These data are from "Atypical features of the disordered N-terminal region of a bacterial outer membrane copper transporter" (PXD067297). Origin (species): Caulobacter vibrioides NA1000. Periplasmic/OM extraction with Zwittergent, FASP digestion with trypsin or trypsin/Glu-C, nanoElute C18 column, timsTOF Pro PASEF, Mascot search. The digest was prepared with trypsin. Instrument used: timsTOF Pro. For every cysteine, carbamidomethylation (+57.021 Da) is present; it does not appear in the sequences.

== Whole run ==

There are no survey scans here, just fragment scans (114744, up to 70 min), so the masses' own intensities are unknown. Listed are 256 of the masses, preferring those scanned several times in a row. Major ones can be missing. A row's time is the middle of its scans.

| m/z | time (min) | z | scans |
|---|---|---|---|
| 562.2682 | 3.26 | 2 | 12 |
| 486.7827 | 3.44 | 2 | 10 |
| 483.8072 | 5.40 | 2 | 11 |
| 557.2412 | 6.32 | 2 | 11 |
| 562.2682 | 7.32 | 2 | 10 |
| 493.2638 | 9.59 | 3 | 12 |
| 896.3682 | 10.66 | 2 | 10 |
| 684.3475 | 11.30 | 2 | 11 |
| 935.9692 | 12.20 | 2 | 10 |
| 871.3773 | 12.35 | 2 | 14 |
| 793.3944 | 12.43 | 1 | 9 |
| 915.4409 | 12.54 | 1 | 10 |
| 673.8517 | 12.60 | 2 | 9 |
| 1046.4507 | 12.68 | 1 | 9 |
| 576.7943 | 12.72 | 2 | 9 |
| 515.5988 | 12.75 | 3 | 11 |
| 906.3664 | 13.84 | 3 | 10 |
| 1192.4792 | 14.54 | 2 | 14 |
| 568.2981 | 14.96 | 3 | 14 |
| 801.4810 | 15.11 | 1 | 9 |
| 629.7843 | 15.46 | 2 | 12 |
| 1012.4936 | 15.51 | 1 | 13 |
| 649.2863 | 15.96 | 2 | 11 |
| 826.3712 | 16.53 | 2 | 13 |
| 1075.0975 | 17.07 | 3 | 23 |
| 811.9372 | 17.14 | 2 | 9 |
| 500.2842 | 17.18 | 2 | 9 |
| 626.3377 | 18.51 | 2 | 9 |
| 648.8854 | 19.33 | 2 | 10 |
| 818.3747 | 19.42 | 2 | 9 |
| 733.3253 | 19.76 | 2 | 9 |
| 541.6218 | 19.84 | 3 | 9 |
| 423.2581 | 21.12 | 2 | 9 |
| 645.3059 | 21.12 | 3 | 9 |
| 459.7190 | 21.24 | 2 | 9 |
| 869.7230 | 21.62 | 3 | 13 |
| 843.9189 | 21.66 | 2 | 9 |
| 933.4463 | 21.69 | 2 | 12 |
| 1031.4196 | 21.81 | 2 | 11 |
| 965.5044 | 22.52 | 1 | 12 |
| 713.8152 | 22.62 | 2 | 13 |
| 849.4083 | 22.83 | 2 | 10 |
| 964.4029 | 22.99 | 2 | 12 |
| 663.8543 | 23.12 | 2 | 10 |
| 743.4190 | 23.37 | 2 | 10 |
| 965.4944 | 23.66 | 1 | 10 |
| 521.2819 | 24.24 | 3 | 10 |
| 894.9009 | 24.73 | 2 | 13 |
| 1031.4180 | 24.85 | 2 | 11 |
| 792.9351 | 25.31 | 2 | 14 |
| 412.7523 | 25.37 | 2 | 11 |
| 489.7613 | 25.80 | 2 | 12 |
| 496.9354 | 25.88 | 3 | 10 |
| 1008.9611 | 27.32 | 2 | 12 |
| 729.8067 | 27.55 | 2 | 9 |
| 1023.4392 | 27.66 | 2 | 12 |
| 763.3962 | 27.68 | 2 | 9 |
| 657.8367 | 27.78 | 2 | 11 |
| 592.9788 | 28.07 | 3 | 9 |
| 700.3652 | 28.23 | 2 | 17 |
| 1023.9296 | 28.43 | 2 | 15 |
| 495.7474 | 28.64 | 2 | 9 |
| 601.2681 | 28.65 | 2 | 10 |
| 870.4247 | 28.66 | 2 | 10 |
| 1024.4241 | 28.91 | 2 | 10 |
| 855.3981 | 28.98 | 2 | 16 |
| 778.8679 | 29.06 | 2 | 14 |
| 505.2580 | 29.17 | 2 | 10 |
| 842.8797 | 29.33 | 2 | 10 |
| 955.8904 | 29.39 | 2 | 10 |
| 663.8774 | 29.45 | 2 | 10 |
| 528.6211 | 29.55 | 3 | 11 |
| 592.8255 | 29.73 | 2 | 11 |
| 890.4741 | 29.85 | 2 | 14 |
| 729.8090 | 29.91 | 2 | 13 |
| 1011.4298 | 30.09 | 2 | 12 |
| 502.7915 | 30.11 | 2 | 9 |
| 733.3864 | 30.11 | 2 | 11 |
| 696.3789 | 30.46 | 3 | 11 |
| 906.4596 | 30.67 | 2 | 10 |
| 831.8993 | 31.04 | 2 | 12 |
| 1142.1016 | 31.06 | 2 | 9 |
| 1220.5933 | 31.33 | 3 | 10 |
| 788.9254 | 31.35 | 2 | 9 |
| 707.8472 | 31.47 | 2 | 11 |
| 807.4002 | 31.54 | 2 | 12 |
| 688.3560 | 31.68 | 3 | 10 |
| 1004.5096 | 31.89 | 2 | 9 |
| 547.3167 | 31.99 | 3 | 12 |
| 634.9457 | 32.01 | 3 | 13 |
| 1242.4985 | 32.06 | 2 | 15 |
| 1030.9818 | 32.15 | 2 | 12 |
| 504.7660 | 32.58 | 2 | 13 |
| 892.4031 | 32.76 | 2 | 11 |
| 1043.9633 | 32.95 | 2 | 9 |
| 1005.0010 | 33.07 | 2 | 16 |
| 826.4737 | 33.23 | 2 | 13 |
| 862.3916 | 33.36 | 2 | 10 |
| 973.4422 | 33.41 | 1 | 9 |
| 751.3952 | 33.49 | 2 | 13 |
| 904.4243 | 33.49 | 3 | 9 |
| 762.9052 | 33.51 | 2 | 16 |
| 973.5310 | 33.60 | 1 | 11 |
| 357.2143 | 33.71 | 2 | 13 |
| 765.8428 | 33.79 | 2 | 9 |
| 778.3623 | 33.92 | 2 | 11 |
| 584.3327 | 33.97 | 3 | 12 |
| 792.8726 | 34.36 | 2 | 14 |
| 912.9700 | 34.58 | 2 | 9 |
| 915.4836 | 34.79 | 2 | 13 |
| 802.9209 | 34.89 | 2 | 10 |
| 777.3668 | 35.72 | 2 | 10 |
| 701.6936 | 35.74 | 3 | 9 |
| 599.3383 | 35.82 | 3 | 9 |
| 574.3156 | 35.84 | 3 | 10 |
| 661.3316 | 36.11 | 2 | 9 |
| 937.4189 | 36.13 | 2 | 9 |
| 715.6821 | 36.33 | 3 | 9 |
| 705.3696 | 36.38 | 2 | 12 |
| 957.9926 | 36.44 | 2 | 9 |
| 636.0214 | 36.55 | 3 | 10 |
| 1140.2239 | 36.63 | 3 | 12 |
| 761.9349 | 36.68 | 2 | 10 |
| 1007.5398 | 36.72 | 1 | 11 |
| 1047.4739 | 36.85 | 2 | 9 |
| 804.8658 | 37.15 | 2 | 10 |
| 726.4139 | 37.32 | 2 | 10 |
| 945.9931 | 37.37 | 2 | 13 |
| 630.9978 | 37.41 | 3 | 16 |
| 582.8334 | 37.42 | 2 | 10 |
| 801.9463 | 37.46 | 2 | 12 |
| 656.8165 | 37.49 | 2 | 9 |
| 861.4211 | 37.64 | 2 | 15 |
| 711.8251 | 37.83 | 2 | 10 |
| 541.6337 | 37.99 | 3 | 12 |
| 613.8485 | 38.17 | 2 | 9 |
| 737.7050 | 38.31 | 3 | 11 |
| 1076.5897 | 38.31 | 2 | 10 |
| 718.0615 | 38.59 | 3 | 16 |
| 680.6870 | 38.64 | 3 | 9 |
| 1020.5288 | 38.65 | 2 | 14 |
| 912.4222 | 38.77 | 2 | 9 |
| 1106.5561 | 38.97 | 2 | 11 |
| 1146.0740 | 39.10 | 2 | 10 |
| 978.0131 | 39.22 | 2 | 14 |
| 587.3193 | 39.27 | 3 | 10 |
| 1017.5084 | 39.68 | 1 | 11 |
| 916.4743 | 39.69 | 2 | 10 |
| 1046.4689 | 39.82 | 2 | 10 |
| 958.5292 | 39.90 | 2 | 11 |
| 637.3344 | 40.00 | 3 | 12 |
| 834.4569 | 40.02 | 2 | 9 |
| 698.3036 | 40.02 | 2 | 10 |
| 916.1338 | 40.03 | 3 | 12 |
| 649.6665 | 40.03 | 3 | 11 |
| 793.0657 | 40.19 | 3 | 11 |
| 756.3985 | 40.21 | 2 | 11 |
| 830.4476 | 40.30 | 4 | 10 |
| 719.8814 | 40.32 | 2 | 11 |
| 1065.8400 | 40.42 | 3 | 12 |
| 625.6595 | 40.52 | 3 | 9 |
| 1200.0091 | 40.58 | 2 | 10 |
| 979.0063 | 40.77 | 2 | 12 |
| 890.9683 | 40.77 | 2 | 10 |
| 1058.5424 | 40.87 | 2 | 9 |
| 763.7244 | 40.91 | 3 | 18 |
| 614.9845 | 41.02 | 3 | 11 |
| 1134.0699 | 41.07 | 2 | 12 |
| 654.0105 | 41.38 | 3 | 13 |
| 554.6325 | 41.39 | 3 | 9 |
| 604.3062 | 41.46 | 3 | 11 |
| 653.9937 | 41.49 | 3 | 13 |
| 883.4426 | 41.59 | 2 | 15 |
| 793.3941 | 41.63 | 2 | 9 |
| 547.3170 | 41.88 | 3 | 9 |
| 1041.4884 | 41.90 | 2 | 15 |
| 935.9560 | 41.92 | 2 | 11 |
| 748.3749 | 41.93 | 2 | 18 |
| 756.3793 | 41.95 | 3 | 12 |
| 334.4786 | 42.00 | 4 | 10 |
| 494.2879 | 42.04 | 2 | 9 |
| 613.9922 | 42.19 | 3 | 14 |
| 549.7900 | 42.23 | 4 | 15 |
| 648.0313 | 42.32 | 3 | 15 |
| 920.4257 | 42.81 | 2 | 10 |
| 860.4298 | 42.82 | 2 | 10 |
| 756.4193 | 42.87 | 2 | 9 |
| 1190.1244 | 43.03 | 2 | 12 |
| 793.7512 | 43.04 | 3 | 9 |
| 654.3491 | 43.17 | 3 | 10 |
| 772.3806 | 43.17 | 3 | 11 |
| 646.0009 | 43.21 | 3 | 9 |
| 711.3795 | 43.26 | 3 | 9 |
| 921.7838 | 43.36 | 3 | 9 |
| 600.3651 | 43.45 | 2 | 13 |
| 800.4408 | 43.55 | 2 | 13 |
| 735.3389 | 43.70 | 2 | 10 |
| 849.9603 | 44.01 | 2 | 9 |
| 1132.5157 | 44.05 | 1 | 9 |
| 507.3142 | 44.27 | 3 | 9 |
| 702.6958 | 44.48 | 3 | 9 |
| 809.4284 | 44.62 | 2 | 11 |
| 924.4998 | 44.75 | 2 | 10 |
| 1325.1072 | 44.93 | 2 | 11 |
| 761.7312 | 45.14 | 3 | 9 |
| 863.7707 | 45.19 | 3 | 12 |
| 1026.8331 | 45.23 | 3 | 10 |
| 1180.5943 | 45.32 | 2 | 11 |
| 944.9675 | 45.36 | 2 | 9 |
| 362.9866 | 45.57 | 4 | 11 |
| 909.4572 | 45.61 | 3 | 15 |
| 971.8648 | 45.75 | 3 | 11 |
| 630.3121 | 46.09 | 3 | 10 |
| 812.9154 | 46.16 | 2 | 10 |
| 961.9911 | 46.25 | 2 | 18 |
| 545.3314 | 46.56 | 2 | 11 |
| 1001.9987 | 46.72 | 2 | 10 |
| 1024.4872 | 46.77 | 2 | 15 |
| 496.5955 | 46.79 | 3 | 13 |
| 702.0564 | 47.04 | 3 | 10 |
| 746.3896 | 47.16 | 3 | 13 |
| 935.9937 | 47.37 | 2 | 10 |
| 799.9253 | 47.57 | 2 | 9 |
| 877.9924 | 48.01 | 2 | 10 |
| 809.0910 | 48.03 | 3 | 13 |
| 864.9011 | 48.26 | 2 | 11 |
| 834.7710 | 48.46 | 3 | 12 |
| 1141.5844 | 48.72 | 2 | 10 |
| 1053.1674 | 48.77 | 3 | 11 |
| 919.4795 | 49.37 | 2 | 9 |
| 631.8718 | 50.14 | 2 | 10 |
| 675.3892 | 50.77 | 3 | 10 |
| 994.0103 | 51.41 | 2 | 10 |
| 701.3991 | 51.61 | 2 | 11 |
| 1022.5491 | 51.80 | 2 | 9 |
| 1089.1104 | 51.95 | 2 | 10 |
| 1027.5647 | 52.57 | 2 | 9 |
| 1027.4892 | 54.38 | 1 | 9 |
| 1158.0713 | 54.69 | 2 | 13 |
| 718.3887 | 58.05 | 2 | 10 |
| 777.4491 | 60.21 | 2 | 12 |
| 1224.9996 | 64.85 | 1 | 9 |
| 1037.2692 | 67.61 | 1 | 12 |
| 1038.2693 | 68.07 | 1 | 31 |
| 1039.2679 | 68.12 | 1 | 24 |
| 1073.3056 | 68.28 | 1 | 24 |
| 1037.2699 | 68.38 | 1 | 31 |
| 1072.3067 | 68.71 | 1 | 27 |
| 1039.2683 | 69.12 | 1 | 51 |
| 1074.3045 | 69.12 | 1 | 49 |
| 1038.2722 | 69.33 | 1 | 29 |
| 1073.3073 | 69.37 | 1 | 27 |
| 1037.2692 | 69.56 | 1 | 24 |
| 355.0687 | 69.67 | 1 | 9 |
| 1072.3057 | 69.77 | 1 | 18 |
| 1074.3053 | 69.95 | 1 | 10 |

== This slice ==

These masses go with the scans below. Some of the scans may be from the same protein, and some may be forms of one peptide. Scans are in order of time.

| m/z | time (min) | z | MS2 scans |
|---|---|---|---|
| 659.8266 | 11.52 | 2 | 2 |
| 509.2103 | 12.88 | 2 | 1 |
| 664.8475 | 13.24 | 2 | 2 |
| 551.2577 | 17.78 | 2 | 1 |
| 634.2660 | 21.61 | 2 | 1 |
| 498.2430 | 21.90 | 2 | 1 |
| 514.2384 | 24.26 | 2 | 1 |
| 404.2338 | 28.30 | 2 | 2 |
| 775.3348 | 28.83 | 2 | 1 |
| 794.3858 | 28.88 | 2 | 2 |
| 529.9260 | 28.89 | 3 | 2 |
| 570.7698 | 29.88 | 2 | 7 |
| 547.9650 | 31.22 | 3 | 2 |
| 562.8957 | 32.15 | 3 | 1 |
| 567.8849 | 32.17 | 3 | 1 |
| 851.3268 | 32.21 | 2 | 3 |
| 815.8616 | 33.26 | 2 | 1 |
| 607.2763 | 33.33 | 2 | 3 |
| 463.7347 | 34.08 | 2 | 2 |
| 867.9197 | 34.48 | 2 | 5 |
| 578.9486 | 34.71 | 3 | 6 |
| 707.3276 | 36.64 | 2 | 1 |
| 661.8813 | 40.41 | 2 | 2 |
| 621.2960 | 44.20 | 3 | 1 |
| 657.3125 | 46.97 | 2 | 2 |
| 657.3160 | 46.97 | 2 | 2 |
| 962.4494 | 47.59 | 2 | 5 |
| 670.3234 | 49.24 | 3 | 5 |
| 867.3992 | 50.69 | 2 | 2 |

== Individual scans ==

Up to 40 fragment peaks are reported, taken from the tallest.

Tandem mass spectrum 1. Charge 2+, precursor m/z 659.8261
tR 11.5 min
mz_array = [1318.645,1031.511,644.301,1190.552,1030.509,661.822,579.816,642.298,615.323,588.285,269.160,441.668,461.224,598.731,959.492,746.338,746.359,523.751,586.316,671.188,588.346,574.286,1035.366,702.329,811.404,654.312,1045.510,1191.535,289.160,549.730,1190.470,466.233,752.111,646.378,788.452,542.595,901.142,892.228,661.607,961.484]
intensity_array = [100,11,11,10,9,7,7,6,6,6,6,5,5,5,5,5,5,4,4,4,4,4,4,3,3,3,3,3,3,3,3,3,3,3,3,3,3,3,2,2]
Putative IDs:
  KCATITPDEQR (fair, 70%)
Marked peaks: 461.224 b4+, 644.301 y5+, 959.492 y8+, 1030.509 y9+, 1031.511 y9+ iso1, 1190.552 y10+, 1318.645 parent+

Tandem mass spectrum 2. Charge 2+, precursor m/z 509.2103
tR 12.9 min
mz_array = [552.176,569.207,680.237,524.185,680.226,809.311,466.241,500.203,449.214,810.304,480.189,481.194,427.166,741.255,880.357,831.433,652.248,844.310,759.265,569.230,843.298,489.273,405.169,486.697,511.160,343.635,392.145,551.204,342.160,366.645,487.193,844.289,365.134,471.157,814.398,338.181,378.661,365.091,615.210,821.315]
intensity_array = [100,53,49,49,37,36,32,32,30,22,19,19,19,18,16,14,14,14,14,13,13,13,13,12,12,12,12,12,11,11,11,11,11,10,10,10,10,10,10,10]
Putative IDs:
  HAFGDQYR + an aluminium ion in place of three protons (+23.958 Da) (site open) (good, 90%)
Marked peaks: 338.181 y2+, 449.214 y3-NH3+, 466.241 y3+, 500.203 parent-H2O++, 524.185 a5+, 552.176 b5+, 680.237 b6+, 809.311 y6+, 843.298 b7+, 880.357 y7+

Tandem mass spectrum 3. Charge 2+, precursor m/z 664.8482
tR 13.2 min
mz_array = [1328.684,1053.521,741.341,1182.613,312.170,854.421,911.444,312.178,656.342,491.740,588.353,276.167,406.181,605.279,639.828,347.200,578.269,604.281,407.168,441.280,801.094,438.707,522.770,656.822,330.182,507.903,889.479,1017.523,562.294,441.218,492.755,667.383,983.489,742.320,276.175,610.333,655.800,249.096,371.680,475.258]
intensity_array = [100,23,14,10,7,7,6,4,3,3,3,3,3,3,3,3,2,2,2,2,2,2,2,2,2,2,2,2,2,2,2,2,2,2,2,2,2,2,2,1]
Putative IDs:
  FKAAGIHYEHR (firm, 99%)
Marked peaks: 276.167 b2+, 312.178 y2+, 330.182 b3-NH3+, 441.218 y3+, 475.258 b5+, 491.740 y8++, 588.353 b6+, 604.281 y4+, 656.342 parent-NH3++, 741.341 y5+, 854.421 y6+, 911.444 y7+, 1017.523 b9+, 1053.521 y9+, 1328.684 parent+

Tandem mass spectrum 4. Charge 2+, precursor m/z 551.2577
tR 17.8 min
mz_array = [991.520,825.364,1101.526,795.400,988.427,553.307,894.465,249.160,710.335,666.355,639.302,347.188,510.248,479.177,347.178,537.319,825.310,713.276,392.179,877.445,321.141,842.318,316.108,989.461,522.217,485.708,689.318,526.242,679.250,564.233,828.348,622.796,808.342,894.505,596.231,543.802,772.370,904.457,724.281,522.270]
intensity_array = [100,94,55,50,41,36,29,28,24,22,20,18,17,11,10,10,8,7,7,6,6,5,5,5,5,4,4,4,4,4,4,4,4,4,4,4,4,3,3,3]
Putative IDs:
  IYDAEYAEK (firm, 99%)
Marked peaks: 249.160 a2+, 347.188 y3+, 392.179 b3+, 479.177 int. YDAE, 485.708 y8-H2O++, 510.248 y4+, 639.302 y5+, 710.335 y6+, 808.342 b7-H2O+, 825.364 y7+, 988.427 y8+

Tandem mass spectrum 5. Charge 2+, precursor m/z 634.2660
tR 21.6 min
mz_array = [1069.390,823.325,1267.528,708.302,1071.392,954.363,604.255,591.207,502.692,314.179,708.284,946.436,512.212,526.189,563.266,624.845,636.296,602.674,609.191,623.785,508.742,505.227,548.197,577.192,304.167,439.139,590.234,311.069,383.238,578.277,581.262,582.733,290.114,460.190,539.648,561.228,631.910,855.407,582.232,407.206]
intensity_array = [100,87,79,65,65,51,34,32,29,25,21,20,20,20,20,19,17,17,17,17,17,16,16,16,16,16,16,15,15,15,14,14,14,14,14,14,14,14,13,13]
Putative IDs:
  VVDMDGDEMTR (firm, 99%)
Marked peaks: 407.206 y3+, 526.189 y9-H2O++, 708.302 y6+, 823.325 y7+, 954.363 y8+, 1069.390 y9+, 1267.528 parent+

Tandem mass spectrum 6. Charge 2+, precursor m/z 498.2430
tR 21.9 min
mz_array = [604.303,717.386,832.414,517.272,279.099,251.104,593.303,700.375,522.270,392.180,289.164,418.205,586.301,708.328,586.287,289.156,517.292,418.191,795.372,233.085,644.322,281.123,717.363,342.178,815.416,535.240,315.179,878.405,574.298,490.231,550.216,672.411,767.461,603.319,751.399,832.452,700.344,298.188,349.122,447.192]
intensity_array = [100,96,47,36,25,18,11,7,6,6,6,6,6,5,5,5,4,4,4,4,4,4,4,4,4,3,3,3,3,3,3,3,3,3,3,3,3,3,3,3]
Putative IDs:
  YDLSVENR (firm, 99%)
Marked peaks: 251.104 a2+, 279.099 b2+, 289.164 y2+, 392.180 b3+, 418.205 y3+, 517.272 y4+, 586.301 y5-H2O+, 604.303 y5+, 717.386 y6+, 832.414 y7+

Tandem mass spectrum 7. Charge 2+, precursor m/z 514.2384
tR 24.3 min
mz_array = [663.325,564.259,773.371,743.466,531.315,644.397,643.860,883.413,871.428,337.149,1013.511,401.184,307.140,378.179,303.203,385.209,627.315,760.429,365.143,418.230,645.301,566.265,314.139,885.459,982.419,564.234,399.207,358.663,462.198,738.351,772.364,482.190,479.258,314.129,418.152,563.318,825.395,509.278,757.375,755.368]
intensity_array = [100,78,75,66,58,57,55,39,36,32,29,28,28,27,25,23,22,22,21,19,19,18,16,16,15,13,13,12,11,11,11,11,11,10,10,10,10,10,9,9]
Putative IDs:
  SGGYVWACK (firm, 99%)
Marked peaks: 307.140 y2+, 337.149 a4+, 365.143 b4+, 378.179 y3+, 418.152 int. WAC, 564.259 y4+, 663.325 y5+, 883.413 y7+

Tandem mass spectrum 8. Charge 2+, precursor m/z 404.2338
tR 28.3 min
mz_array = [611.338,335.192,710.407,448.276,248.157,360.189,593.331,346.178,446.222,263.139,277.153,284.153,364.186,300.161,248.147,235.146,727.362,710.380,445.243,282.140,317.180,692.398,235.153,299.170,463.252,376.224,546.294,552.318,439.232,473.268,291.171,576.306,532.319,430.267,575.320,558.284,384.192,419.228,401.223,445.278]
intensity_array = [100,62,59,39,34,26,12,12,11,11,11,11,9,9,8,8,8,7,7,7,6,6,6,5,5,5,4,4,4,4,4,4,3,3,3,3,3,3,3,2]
Putative IDs:
  PVYLSTK (firm, 99%)
Marked peaks: 248.157 y2+, 263.139 int. VY, 277.153 int. YL, 317.180 y3-H2O+, 335.192 y3+, 346.178 int. YLS-H2O, 360.189 b3+, 364.186 int. YLS, 376.224 int. VYL, 430.267 y4-H2O+, 448.276 y4+, 463.252 int. VYLS, 593.331 y5-H2O+, 611.338 y5+, 692.398 y6-H2O+, 710.407 y6+

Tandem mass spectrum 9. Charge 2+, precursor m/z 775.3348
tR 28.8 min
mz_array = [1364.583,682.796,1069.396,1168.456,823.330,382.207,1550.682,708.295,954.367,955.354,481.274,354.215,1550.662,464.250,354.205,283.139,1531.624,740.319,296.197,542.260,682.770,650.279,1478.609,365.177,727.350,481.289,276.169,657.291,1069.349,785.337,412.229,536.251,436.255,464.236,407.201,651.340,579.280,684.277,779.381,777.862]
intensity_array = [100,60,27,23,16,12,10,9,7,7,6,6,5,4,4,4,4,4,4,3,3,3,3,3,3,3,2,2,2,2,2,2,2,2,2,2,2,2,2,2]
Against scan 5, this peptide measures about 282.14 Da heavier. Recurring here: that scan's y3+, y6+, y7+, y8+ and y9+.
Putative IDs:
  ANPVVDMDGDEMTR (firm, 99%)
Marked peaks: 276.169 y2+, 283.139 b3+, 296.197 int. PVV, 354.215 a4+, 365.177 b4-NH3+, 382.207 b4+, 407.201 y3+, 464.250 b5-NH3+, 481.274 b5+, 536.251 y4+, 579.280 b6-NH3+, 657.291 int. PVVDMD, 682.796 y12++, 708.295 y6+, 727.350 b7+, 823.330 y7+, 954.367 y8+, 1069.396 y9+, 1168.456 y10+, 1364.583 y12+, 1478.609 y13+

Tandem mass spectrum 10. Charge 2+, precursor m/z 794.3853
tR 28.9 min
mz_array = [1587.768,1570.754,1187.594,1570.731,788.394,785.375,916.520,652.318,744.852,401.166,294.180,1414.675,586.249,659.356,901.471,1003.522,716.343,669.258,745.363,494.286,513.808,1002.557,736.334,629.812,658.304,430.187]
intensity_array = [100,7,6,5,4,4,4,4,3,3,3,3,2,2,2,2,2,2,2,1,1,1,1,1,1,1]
Putative IDs:
  VGEDGQTIEHEVFK (firm, 99%)
Marked peaks: 294.180 y2+, 401.166 b4+, 586.249 b6+, 659.356 y5+, 716.343 y12++, 736.334 y13-NH3++, 744.852 y13++, 785.375 parent-H2O++, 788.394 y6+, 901.471 y7+, 1187.594 y10+, 1587.768 parent+

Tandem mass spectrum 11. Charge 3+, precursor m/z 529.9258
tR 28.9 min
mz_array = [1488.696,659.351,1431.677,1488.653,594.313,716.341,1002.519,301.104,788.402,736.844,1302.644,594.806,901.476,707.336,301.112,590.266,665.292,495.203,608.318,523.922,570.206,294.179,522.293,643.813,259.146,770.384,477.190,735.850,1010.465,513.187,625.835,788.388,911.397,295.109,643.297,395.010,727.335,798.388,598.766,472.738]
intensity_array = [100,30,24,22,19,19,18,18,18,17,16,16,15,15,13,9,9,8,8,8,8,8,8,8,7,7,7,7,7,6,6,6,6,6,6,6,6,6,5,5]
Same neutral mass as scan 10, at another charge and at about the same time. The peaks in common include that scan's y2+, y5+, y6+, y7+ and y12++.
Putative IDs:
  VGEDGQTIEHEVFK (firm, 99%)
Marked peaks: 294.179 y2+, 301.112 int. DGQ, 522.293 y4+, 523.922 parent-H2O+++, 594.313 y10++, 643.297 y11-NH3++, 659.351 y5+, 707.336 y12-H2O++, 716.341 y12++, 735.850 y13-H2O++, 770.384 y6-H2O+, 788.388 y6+, 901.476 y7+, 911.397 b9-H2O+, 1002.519 y8+, 1302.644 y11+, 1431.677 y12+, 1488.696 y13+

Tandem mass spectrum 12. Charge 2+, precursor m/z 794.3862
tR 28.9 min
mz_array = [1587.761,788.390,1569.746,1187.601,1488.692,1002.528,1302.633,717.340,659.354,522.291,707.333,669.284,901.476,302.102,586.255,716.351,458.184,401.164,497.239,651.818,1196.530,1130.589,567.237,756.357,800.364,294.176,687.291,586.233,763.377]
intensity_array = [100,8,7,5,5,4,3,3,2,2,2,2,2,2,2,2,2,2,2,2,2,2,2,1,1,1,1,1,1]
Same precursor as scan 10 and at about the same time. The peaks in common include that scan's b4+, b6+, y2+, y5+, y6+, y7+, y10+ and y12++.
Putative IDs:
  VGEDGQTIEHEVFK (firm, 99%)
Marked peaks: 294.176 y2+, 401.164 b4+, 458.184 b5+, 522.291 y4+, 586.255 b6+, 651.818 y11++, 659.354 y5+, 669.284 b7-H2O+, 687.291 b7+, 707.333 y12-H2O++, 716.351 y12++, 788.390 y6+, 800.364 b8+, 901.476 y7+, 1002.528 y8+, 1130.589 y9+, 1187.601 y10+, 1302.633 y11+, 1488.692 y13+, 1587.761 parent+

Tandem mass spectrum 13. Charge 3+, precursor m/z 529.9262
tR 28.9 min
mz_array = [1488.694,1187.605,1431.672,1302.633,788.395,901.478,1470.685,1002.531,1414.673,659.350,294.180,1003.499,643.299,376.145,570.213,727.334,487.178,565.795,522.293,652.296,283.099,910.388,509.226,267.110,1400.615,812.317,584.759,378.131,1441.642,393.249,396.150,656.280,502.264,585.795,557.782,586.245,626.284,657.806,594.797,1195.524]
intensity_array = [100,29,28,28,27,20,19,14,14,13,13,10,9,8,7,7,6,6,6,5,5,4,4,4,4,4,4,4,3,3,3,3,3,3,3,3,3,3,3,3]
The same neutral mass as scan 10, at another charge and at about the same time. Shared peaks include scan 10's b6+, y2+, y5+, y6+, y7+ and y10+.
Putative IDs:
  VGEDGQTIEHEVFK (firm, 99%)
Marked peaks: 267.110 int. EH, 294.180 y2+, 393.249 y3+, 396.150 int. EHE, 522.293 y4+, 565.795 y9++, 585.795 y10-NH3++, 586.245 b6+, 643.299 y11-NH3++, 659.350 y5+, 788.395 y6+, 901.478 y7+, 1002.531 y8+, 1187.605 y10+, 1195.524 b11+, 1302.633 y11+, 1431.672 y12+, 1470.685 y13-H2O+, 1488.694 y13+

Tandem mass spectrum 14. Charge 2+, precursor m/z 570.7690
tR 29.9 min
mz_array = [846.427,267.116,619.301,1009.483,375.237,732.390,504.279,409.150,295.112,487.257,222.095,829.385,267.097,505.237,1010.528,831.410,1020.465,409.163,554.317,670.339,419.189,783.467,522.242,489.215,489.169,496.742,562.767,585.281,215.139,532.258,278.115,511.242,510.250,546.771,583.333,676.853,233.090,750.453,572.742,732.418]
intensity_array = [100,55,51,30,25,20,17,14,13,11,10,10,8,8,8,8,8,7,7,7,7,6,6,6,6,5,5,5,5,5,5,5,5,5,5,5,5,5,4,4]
Putative IDs:
  MYNLDESIR (firm, 99%)
Marked peaks: 267.116 a2+, 278.115 int. YN, 295.112 b2+, 375.237 y3+, 409.150 b3+, 487.257 y4-NH3+, 496.742 y8-NH3++, 504.279 y4+, 522.242 b4+, 619.301 y5+, 732.390 y6+, 846.427 y7+, 1009.483 y8+

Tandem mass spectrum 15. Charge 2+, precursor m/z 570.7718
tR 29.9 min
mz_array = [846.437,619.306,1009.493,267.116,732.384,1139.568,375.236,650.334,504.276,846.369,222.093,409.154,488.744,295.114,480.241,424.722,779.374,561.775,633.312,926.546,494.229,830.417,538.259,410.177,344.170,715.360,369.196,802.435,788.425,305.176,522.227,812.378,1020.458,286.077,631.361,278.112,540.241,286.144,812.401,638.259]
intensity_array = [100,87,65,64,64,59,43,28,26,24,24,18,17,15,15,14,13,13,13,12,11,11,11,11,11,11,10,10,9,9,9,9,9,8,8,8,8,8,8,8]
The same precursor as scan 14 and at about the same time. Recurring here: that scan's b2+, b3+, y3+, y4+, y5+, y6+, y7+ and y8+.
Putative IDs:
  MYNLDESIR (firm, 99%)
Marked peaks: 267.116 a2+, 278.112 int. YN, 295.114 b2+, 375.236 y3+, 409.154 b3+, 504.276 y4+, 561.775 parent-H2O++, 619.306 y5+, 715.360 y6-NH3+, 732.384 y6+, 846.437 y7+, 1009.493 y8+

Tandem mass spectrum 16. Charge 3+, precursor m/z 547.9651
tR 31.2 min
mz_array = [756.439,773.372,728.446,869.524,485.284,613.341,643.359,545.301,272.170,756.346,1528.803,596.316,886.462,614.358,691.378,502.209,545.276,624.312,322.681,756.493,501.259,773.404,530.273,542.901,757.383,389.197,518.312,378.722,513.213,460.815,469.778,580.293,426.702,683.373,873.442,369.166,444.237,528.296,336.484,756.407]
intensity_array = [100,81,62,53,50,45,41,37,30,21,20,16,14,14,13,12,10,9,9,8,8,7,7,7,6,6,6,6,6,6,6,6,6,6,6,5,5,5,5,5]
Putative IDs:
  IFREPIICQNVPR (firm, 99%)
Marked peaks: 272.170 y2+, 378.722 b6++, 485.284 y4+, 502.209 int. CQNV, 528.296 b4-H2O+, 530.273 int. FREP, 596.316 y5-NH3+, 613.341 y5+, 643.359 b5+, 691.378 y11++, 728.446 a6+, 756.346 y6-NH3+, 756.439 b6+, 773.372 y6+, 869.524 b7+, 886.462 y7+, 1528.803 y12+

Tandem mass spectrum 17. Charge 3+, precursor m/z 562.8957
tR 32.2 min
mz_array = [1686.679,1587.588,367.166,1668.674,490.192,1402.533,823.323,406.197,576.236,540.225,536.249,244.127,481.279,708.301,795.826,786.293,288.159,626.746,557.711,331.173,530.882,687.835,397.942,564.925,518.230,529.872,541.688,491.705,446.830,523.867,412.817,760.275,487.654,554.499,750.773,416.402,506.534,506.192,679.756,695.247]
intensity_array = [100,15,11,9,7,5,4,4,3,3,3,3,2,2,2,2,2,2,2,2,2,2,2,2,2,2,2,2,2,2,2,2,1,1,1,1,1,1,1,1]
Putative IDs:
  VANPVVDMDGDEMTR with a calcium ion in place of two protons (+37.947 Da); the site is not settled (tentative, 40%)
Marked peaks: 481.279 b5+, 518.230 y4-H2O+, 529.872 y14+++, 536.249 y4+, 708.301 y6+, 823.323 y7+, 1402.533 y12+, 1587.588 y14+, 1686.679 parent+

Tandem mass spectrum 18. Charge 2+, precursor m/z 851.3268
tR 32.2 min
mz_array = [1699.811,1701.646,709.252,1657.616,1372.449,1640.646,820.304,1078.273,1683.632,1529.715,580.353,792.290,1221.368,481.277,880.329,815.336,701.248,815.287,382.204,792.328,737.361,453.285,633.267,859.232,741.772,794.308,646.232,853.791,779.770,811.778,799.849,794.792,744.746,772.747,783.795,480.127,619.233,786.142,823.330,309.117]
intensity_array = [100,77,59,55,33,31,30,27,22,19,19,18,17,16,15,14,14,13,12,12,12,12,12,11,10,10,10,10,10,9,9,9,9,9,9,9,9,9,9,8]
Putative IDs:
  VANPVVDMDGDEMTR with an iron(III) ion in place of three protons (+52.911 Da); the site is not settled (tentative, 40%)
Marked peaks: 382.204 b4+, 453.285 a5+, 481.277 b5+, 580.353 b6+, 633.267 y5-H2O+, 709.252 y12++, 823.330 y7+, 1221.368 y10+, 1701.646 parent+

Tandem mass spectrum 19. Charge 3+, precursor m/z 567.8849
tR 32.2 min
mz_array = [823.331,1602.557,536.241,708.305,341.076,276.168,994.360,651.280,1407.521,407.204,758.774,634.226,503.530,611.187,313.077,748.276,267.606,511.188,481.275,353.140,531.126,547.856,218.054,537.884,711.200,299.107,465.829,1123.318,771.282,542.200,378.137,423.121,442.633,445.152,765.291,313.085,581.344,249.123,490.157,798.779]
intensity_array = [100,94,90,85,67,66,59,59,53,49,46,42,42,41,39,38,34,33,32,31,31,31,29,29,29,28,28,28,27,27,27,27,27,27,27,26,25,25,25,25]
Against scan 9, the neutral mass is about 151.98 Da heavier. Shared peaks include that scan's y2+, y3+, y4+, y6+ and y7+.
Putative IDs:
  VANPVVDMDGDEMTR and an iron(III) ion in place of three protons (+52.911 Da), position not fixed by the fragments (good, 90%)
Marked peaks: 276.168 y2+, 407.204 y3+, 481.275 b5+, 536.241 y4+, 611.187 y10++, 651.280 y5+, 708.305 y6+, 748.276 b7+, 823.331 y7+, 994.360 b9+, 1602.557 y14+

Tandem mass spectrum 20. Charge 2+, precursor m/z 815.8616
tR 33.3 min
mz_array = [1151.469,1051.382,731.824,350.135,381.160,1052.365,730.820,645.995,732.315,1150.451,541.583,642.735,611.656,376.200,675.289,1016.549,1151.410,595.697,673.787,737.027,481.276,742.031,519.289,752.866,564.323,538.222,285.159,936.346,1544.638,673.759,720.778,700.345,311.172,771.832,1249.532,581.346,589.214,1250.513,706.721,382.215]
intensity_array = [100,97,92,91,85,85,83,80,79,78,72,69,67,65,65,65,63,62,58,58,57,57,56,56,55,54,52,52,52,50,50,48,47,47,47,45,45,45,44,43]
Putative IDs:
  VANPVVDMDGDEMT[-18.0106]R (speculative, 10%)
  VANPVVDMD[-18.0106]GDEMTR (speculative, 10%)
  VANPVVDMDGD[-18.0106]EMTR (speculative, 10%)
  VANPVVDMDGDE[-18.0106]MTR (speculative, 5%)
Same sequence; the site is what is uncertain.
Marked peaks (first sequence): 285.159 b3+, 311.172 int. NPV, 382.215 b4+, 481.276 b5+, 673.787 y12++, 730.820 y13++, 936.346 y8+, 1051.382 y9+, 1150.451 y10+, 1249.532 y11+

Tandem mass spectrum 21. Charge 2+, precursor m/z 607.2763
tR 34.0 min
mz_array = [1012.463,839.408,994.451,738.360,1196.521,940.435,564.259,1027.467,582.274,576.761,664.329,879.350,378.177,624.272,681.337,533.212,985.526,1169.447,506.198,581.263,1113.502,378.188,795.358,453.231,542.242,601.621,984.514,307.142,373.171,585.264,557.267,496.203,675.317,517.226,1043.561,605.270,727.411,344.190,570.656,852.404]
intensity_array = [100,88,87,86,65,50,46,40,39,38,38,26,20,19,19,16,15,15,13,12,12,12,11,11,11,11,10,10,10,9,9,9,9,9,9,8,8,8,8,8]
Compared with scan 7, this peptide measures about 186.08 Da heavier. Shared peaks include that scan's y2+, y3+ and y4+.
Putative IDs:
  WSGGYVWACK (firm, 99%)
Marked peaks: 307.142 y2+, 378.177 y3+, 533.212 b5-H2O+, 564.259 y4+, 940.435 y8+, 1027.467 y9+

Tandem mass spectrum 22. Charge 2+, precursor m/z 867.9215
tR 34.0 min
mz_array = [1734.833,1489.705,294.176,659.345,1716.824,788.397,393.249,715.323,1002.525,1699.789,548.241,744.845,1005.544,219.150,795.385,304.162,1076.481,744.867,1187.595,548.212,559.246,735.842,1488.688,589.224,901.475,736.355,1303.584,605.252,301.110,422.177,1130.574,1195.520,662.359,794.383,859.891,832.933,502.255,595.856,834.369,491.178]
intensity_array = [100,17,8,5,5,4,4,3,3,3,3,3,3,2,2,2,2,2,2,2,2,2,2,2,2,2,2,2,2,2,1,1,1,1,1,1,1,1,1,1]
Against scan 12, this peptide measures about 147.07 Da heavier. The peaks in common include scan 12's y2+, y5+, y6+, y7+, y8+, y9+, y10+ and y13+. Shifted by that mass: that scan's b4+ to 548.241 (b5+ here), b5+ to 605.252 (b6+ here), b7+ to 834.369 (b8+ here).
Putative IDs:
  FVGEDGQTIEHEVFK (firm, 99%)
Marked peaks: 219.150 a2+, 294.176 y2+, 301.110 int. DGQ, 304.162 b3+, 393.249 y3+, 548.241 b5+, 605.252 b6+, 659.345 y5+, 735.842 y13-H2O++, 744.845 y13++, 788.397 y6+, 794.383 y14++, 834.369 b8+, 901.475 y7+, 1002.525 y8+, 1076.481 b10+, 1130.574 y9+, 1187.595 y10+, 1195.520 b11-H2O+, 1488.688 y13+, 1734.833 parent+

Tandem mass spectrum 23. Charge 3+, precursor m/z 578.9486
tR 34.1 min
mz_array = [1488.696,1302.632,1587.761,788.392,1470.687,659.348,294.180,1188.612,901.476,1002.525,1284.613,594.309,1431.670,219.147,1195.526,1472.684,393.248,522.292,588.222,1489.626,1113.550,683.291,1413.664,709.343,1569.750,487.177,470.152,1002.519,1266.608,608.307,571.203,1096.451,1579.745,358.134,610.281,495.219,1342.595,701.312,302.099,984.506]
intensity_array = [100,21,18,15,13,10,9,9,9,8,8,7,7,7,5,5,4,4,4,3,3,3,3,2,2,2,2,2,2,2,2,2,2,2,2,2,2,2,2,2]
The same neutral mass as scan 22, at another charge and at about the same time. Recurring here: scan 22's y2+, y3+, y5+, y6+, y7+, y8+ and y13+.
Putative IDs:
  FVGEDGQTIEHEVFK (firm, 99%)
Marked peaks: 219.147 a2+, 294.180 y2+, 302.099 int. GED, 393.248 y3+, 495.219 int. EHEV, 522.292 y4+, 594.309 y10++, 659.348 y5+, 788.392 y6+, 901.476 y7+, 984.506 y8-H2O+, 1002.525 y8+, 1113.550 y9-NH3+, 1195.526 b11-H2O+, 1284.613 y11-H2O+, 1302.632 y11+, 1342.595 b12+, 1413.664 y12-H2O+, 1431.670 y12+, 1470.687 y13-H2O+, 1488.696 y13+, 1569.750 y14-H2O+, 1587.761 y14+

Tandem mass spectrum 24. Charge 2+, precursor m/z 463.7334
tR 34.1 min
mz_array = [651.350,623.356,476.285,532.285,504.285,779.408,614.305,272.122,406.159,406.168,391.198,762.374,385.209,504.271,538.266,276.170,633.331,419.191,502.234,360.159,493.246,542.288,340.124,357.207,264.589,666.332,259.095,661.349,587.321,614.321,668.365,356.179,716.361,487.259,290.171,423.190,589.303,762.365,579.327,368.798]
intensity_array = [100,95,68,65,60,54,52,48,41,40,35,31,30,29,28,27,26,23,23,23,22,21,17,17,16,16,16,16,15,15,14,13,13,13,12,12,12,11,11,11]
Putative IDs:
  FKDIFQE (good, 95%)
Marked peaks: 259.095 y2-NH3+, 276.170 b2+, 391.198 b3+, 406.159 y3-NH3+, 423.190 y3+, 476.285 a4+, 487.259 b4-NH3+, 504.285 b4+, 623.356 a5+, 651.350 b5+, 762.365 y6-NH3+, 779.408 b6+

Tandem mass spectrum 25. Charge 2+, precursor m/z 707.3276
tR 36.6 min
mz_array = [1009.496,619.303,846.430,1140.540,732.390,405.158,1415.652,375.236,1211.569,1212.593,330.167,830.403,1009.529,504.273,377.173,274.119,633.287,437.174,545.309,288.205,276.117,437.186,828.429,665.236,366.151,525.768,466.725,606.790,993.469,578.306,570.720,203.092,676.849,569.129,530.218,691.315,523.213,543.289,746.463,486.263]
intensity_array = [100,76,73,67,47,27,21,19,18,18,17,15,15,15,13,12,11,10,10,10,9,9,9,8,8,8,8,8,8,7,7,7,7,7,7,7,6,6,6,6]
Against scan 15, this peptide measures about 273.11 Da heavier. Recurring here: scan 15's y3+, y4+, y5+, y6+, y7+ and y8+.
Putative IDs:
  AMAMYNLDESIR (firm, 99%)
Marked peaks: 274.119 b3+, 288.205 y2+, 330.167 int. ESI, 375.236 y3+, 405.158 b4+, 486.263 y4-H2O+, 504.273 y4+, 619.303 y5+, 665.236 b6-NH3+, 732.390 y6+, 828.429 y7-H2O+, 846.430 y7+, 1009.496 y8+, 1140.540 y9+, 1211.569 y10+

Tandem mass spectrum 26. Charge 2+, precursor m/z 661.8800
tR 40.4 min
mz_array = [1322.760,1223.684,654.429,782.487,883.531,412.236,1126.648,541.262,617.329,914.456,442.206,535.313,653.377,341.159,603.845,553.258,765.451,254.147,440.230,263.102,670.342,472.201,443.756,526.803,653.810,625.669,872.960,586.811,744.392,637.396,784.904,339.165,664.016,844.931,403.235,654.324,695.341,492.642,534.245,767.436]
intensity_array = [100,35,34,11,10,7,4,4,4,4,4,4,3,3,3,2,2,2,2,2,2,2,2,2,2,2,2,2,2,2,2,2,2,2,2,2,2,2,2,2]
Putative IDs:
  VPGWTQPIIVGR (firm, 99%)
Marked peaks: 254.147 b3+, 341.159 int. PGW, 412.236 a4+, 440.230 b4+, 442.206 int. PGWT, 526.803 y9-NH3++, 535.313 y9++, 603.845 y11-NH3++, 637.396 y6-NH3+, 653.377 parent-NH3++, 654.429 y6+, 765.451 y7-NH3+, 782.487 y7+, 883.531 y8+, 1126.648 y10+, 1223.684 y11+, 1322.760 parent+

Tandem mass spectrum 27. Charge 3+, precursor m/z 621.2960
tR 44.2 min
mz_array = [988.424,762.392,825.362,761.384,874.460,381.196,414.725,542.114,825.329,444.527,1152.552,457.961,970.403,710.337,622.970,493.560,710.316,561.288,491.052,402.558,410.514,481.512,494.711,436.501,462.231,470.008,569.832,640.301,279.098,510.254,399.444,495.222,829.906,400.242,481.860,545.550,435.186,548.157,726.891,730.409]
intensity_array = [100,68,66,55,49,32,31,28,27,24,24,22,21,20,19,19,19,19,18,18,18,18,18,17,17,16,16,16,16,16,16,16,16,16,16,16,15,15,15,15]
Against scan 4, this peptide measures about 760.37 Da heavier. Shared peaks include that scan's y4+, y6+, y7+ and y8+. Shifted by that mass: that scan's b3+ to 1152.552 (b9+ here).
Putative IDs:
  KDIFQEIYDAEYAEK (good, 85%)
Marked peaks: 279.098 int. YD, 381.196 b6++, 435.186 int. AEYA, 494.711 y8++, 510.254 y4+, 710.337 y6+, 761.384 b6+, 825.362 y7+, 874.460 b7+, 970.403 y8-H2O+, 988.424 y8+, 1152.552 b9+

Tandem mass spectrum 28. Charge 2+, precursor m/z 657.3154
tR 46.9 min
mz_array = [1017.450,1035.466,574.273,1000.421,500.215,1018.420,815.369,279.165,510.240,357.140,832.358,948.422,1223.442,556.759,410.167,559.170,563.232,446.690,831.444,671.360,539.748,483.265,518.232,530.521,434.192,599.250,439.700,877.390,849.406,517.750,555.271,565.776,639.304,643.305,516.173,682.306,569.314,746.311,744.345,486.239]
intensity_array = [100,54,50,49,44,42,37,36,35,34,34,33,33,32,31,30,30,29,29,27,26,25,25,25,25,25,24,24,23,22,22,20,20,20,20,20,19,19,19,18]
Putative IDs:
  GESTSTNSIASIF (fair, 80%)
Marked peaks: 279.165 y2+, 357.140 b4-H2O+, 563.232 b6+, 877.390 b9+, 948.422 b10+, 1017.450 b11-H2O+, 1018.420 b11-NH3+, 1035.466 b11+

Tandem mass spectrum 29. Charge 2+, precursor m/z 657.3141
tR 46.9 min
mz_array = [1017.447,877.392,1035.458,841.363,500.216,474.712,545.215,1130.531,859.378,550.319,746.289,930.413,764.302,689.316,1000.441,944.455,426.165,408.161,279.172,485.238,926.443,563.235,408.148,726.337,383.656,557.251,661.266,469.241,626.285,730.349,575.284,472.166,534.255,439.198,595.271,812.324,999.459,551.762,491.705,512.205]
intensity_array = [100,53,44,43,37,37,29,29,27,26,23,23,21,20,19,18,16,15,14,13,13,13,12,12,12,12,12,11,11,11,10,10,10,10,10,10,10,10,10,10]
Putative IDs:
  GESTSTNSIASIF (good, 85%)
Marked peaks: 279.172 y2+, 545.215 b6-H2O+, 550.319 y5+, 563.235 b6+, 746.289 b8-H2O+, 764.302 b8+, 859.378 b9-H2O+, 877.392 b9+, 930.413 b10-H2O+, 1017.447 b11-H2O+, 1035.458 b11+, 1130.531 b12-H2O+

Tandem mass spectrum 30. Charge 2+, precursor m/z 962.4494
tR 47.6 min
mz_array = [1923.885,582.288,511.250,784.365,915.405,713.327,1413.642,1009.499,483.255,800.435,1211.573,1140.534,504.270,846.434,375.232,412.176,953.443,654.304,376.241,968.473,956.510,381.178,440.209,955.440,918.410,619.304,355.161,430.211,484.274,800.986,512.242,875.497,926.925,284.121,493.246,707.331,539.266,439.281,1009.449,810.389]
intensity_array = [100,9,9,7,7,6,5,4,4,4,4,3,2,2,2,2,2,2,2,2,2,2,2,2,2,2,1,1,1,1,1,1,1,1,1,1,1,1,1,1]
Relative to scan 25, the neutral mass is about 510.24 Da heavier. Recurring here: scan 25's y3+, y4+, y5+, y7+, y8+, y9+ and y10+. Shifted by that mass: that scan's b3+ to 784.365 (b9+ here), b4+ to 915.405 (b10+ here).
Putative IDs:
  APDAGVAMAMYNLDESIR (firm, 99%)
Marked peaks: 284.121 b3+, 355.161 b4+, 375.232 y3+, 412.176 b5+, 483.255 a6+, 493.246 b6-H2O+, 504.270 y4+, 511.250 b6+, 582.288 b7+, 619.304 y5+, 707.331 y12++, 713.327 b8+, 784.365 b9+, 846.434 y7+, 915.405 b10+, 918.410 y17-NH3++, 926.925 y17++, 953.443 parent-H2O++, 1009.499 y8+, 1140.534 y9+, 1211.573 y10+, 1413.642 y12+, 1923.885 parent+

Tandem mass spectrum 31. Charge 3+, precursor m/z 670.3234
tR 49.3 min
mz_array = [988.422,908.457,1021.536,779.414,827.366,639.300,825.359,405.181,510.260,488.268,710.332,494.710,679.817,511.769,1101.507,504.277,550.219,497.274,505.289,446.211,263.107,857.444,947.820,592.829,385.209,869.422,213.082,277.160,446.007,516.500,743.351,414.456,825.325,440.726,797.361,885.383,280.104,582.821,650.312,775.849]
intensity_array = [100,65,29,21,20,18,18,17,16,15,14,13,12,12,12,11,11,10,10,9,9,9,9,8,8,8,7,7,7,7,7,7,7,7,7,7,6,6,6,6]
Against scan 27, this peptide measures about 147.08 Da heavier. The peaks in common include scan 27's y4+, y6+, y7+, y8+ and y8++. Moved by the same mass: scan 27's b6+ to 908.457 (b7+ here), b7+ to 1021.536 (b8+ here).
Putative IDs:
  FKDIFQEIYDAEYAEK (firm, 99%)
Marked peaks: 446.211 b7-NH3++, 494.710 y8++, 504.277 b4+, 510.260 y4+, 639.300 y5+, 650.312 b10++, 679.817 y11++, 710.332 y6+, 779.414 b6+, 825.359 y7+, 908.457 b7+, 988.422 y8+, 1021.536 b8+, 1101.507 y9+

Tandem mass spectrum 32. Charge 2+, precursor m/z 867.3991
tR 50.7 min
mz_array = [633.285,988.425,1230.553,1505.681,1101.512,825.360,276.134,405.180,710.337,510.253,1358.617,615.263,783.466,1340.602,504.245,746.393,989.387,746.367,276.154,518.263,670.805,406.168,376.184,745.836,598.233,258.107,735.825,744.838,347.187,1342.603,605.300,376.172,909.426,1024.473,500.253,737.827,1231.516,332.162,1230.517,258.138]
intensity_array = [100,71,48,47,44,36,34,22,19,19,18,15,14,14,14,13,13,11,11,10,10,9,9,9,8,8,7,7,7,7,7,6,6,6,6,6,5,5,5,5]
Relative to scan 27, this peptide measures about 128.08 Da lighter. Shared peaks include scan 27's y4+, y6+, y7+ and y8+. Moved by the same mass: scan 27's b7+ to 746.367 (b6+ here), b9+ to 1024.473 (b8+ here).
Putative IDs:
  DIFQEIYDAEYAEK (firm, 99%)
Marked peaks: 258.107 int. QE, 276.134 int. FQ, 276.154 y2+, 347.187 y3+, 376.184 b3+, 504.245 b4+, 510.253 y4+, 518.263 int. IFQE, 633.285 b5+, 670.805 y11-H2O++, 710.337 y6+, 744.838 y12-NH3++, 746.367 b6+, 825.360 y7+, 909.426 b7+, 988.425 y8+, 1024.473 b8+, 1101.512 y9+, 1230.553 y10+, 1340.602 y11-H2O+, 1358.617 y11+, 1505.681 y12+

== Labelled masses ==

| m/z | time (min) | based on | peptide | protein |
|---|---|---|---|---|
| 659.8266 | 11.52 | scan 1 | KCATITPDEQR (uncertain) | Isocitrate dehydrogenase [NADP] (A0A0H3C9I5), if the peptide is right |
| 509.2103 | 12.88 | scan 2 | HAFGDQYR plus an aluminium ion in place of three protons (+23.958 Da), site not determined | Isocitrate dehydrogenase [NADP] (A0A0H3C9I5) |
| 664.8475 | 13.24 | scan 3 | FKAAGIHYEHR | Isocitrate dehydrogenase [NADP] (A0A0H3C9I5) |
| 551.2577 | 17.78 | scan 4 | IYDAEYAEK | Isocitrate dehydrogenase [NADP] (A0A0H3C9I5) |
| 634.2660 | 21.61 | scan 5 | VVDMDGDEMTR | Isocitrate dehydrogenase [NADP] (A0A0H3C9I5) |
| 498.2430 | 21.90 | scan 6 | YDLSVENR | Isocitrate dehydrogenase [NADP] (A0A0H3C9I5) |
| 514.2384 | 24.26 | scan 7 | SGGYVWACK | Isocitrate dehydrogenase [NADP] (A0A0H3C9I5) |
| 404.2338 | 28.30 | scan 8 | PVYLSTK | Isocitrate dehydrogenase [NADP] (A0A0H3C9I5) |
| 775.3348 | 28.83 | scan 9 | ANPVVDMDGDEMTR | Isocitrate dehydrogenase [NADP] (A0A0H3C9I5) |
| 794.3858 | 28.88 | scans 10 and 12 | VGEDGQTIEHEVFK | Isocitrate dehydrogenase [NADP] (A0A0H3C9I5) |
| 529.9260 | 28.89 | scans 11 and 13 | VGEDGQTIEHEVFK | Isocitrate dehydrogenase [NADP] (A0A0H3C9I5) |
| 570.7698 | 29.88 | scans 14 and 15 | MYNLDESIR | Isocitrate dehydrogenase [NADP] (A0A0H3C9I5) |
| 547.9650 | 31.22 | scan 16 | IFREPIICQNVPR | Isocitrate dehydrogenase [NADP] (A0A0H3C9I5) |
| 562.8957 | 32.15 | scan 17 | VANPVVDMDGDEMTR and a calcium ion in place of two protons (+37.947 Da), position not fixed by the fragments (only a guess) | Isocitrate dehydrogenase [NADP] (A0A0H3C9I5), if the peptide is right |
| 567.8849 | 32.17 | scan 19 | VANPVVDMDGDEMTR with an iron(III) ion in place of three protons (+52.911 Da) (unlocalised) | Isocitrate dehydrogenase [NADP] (A0A0H3C9I5) |
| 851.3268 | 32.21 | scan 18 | VANPVVDMDGDEMTR plus an iron(III) ion in place of three protons (+52.911 Da), site not determined (only a guess) | Isocitrate dehydrogenase [NADP] (A0A0H3C9I5), if the peptide is right |
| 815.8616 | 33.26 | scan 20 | VANPVVDMDGDEMT[-18.0106]R (only a guess) | Isocitrate dehydrogenase [NADP] (A0A0H3C9I5), if the peptide is right |
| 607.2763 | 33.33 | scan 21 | WSGGYVWACK | Isocitrate dehydrogenase [NADP] (A0A0H3C9I5) |
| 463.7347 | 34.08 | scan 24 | FKDIFQE | Isocitrate dehydrogenase [NADP] (A0A0H3C9I5) |
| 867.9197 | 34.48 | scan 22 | FVGEDGQTIEHEVFK | Isocitrate dehydrogenase [NADP] (A0A0H3C9I5) |
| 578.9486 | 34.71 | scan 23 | FVGEDGQTIEHEVFK | Isocitrate dehydrogenase [NADP] (A0A0H3C9I5) |
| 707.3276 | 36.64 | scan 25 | AMAMYNLDESIR | Isocitrate dehydrogenase [NADP] (A0A0H3C9I5) |
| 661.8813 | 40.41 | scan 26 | VPGWTQPIIVGR | Isocitrate dehydrogenase [NADP] (A0A0H3C9I5) |
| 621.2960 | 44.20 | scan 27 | KDIFQEIYDAEYAEK | Isocitrate dehydrogenase [NADP] (A0A0H3C9I5) |
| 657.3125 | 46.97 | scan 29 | GESTSTNSIASIF | Isocitrate dehydrogenase [NADP] (A0A0H3C9I5) |
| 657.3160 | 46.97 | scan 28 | GESTSTNSIASIF (uncertain) | Isocitrate dehydrogenase [NADP] (A0A0H3C9I5), if the peptide is right |
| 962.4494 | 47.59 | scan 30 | APDAGVAMAMYNLDESIR | Isocitrate dehydrogenase [NADP] (A0A0H3C9I5) |
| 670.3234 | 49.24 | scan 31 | FKDIFQEIYDAEYAEK | Isocitrate dehydrogenase [NADP] (A0A0H3C9I5) |
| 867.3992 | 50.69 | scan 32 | DIFQEIYDAEYAEK | Isocitrate dehydrogenase [NADP] (A0A0H3C9I5) |

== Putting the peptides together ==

- Scans 2, 3, 4, 5, 6, 7, 8, 9, 10, 11, 12, 13, 14, 15, 16, 19, 21, 22, 23, 24, 25, 26, 27, 29, 30, 31 and 32: 22 peptides of Isocitrate dehydrogenase [NADP] (CCNA_02607, A0A0H3C9I5). These scans cover residues 6-20, 42-49, 107-119, 121-140, 156-188, 204-210, 221-247, 259-268 and 320-332 of its 403 residues. Scans 1, 17, 18, 20 and 28 may belong here too.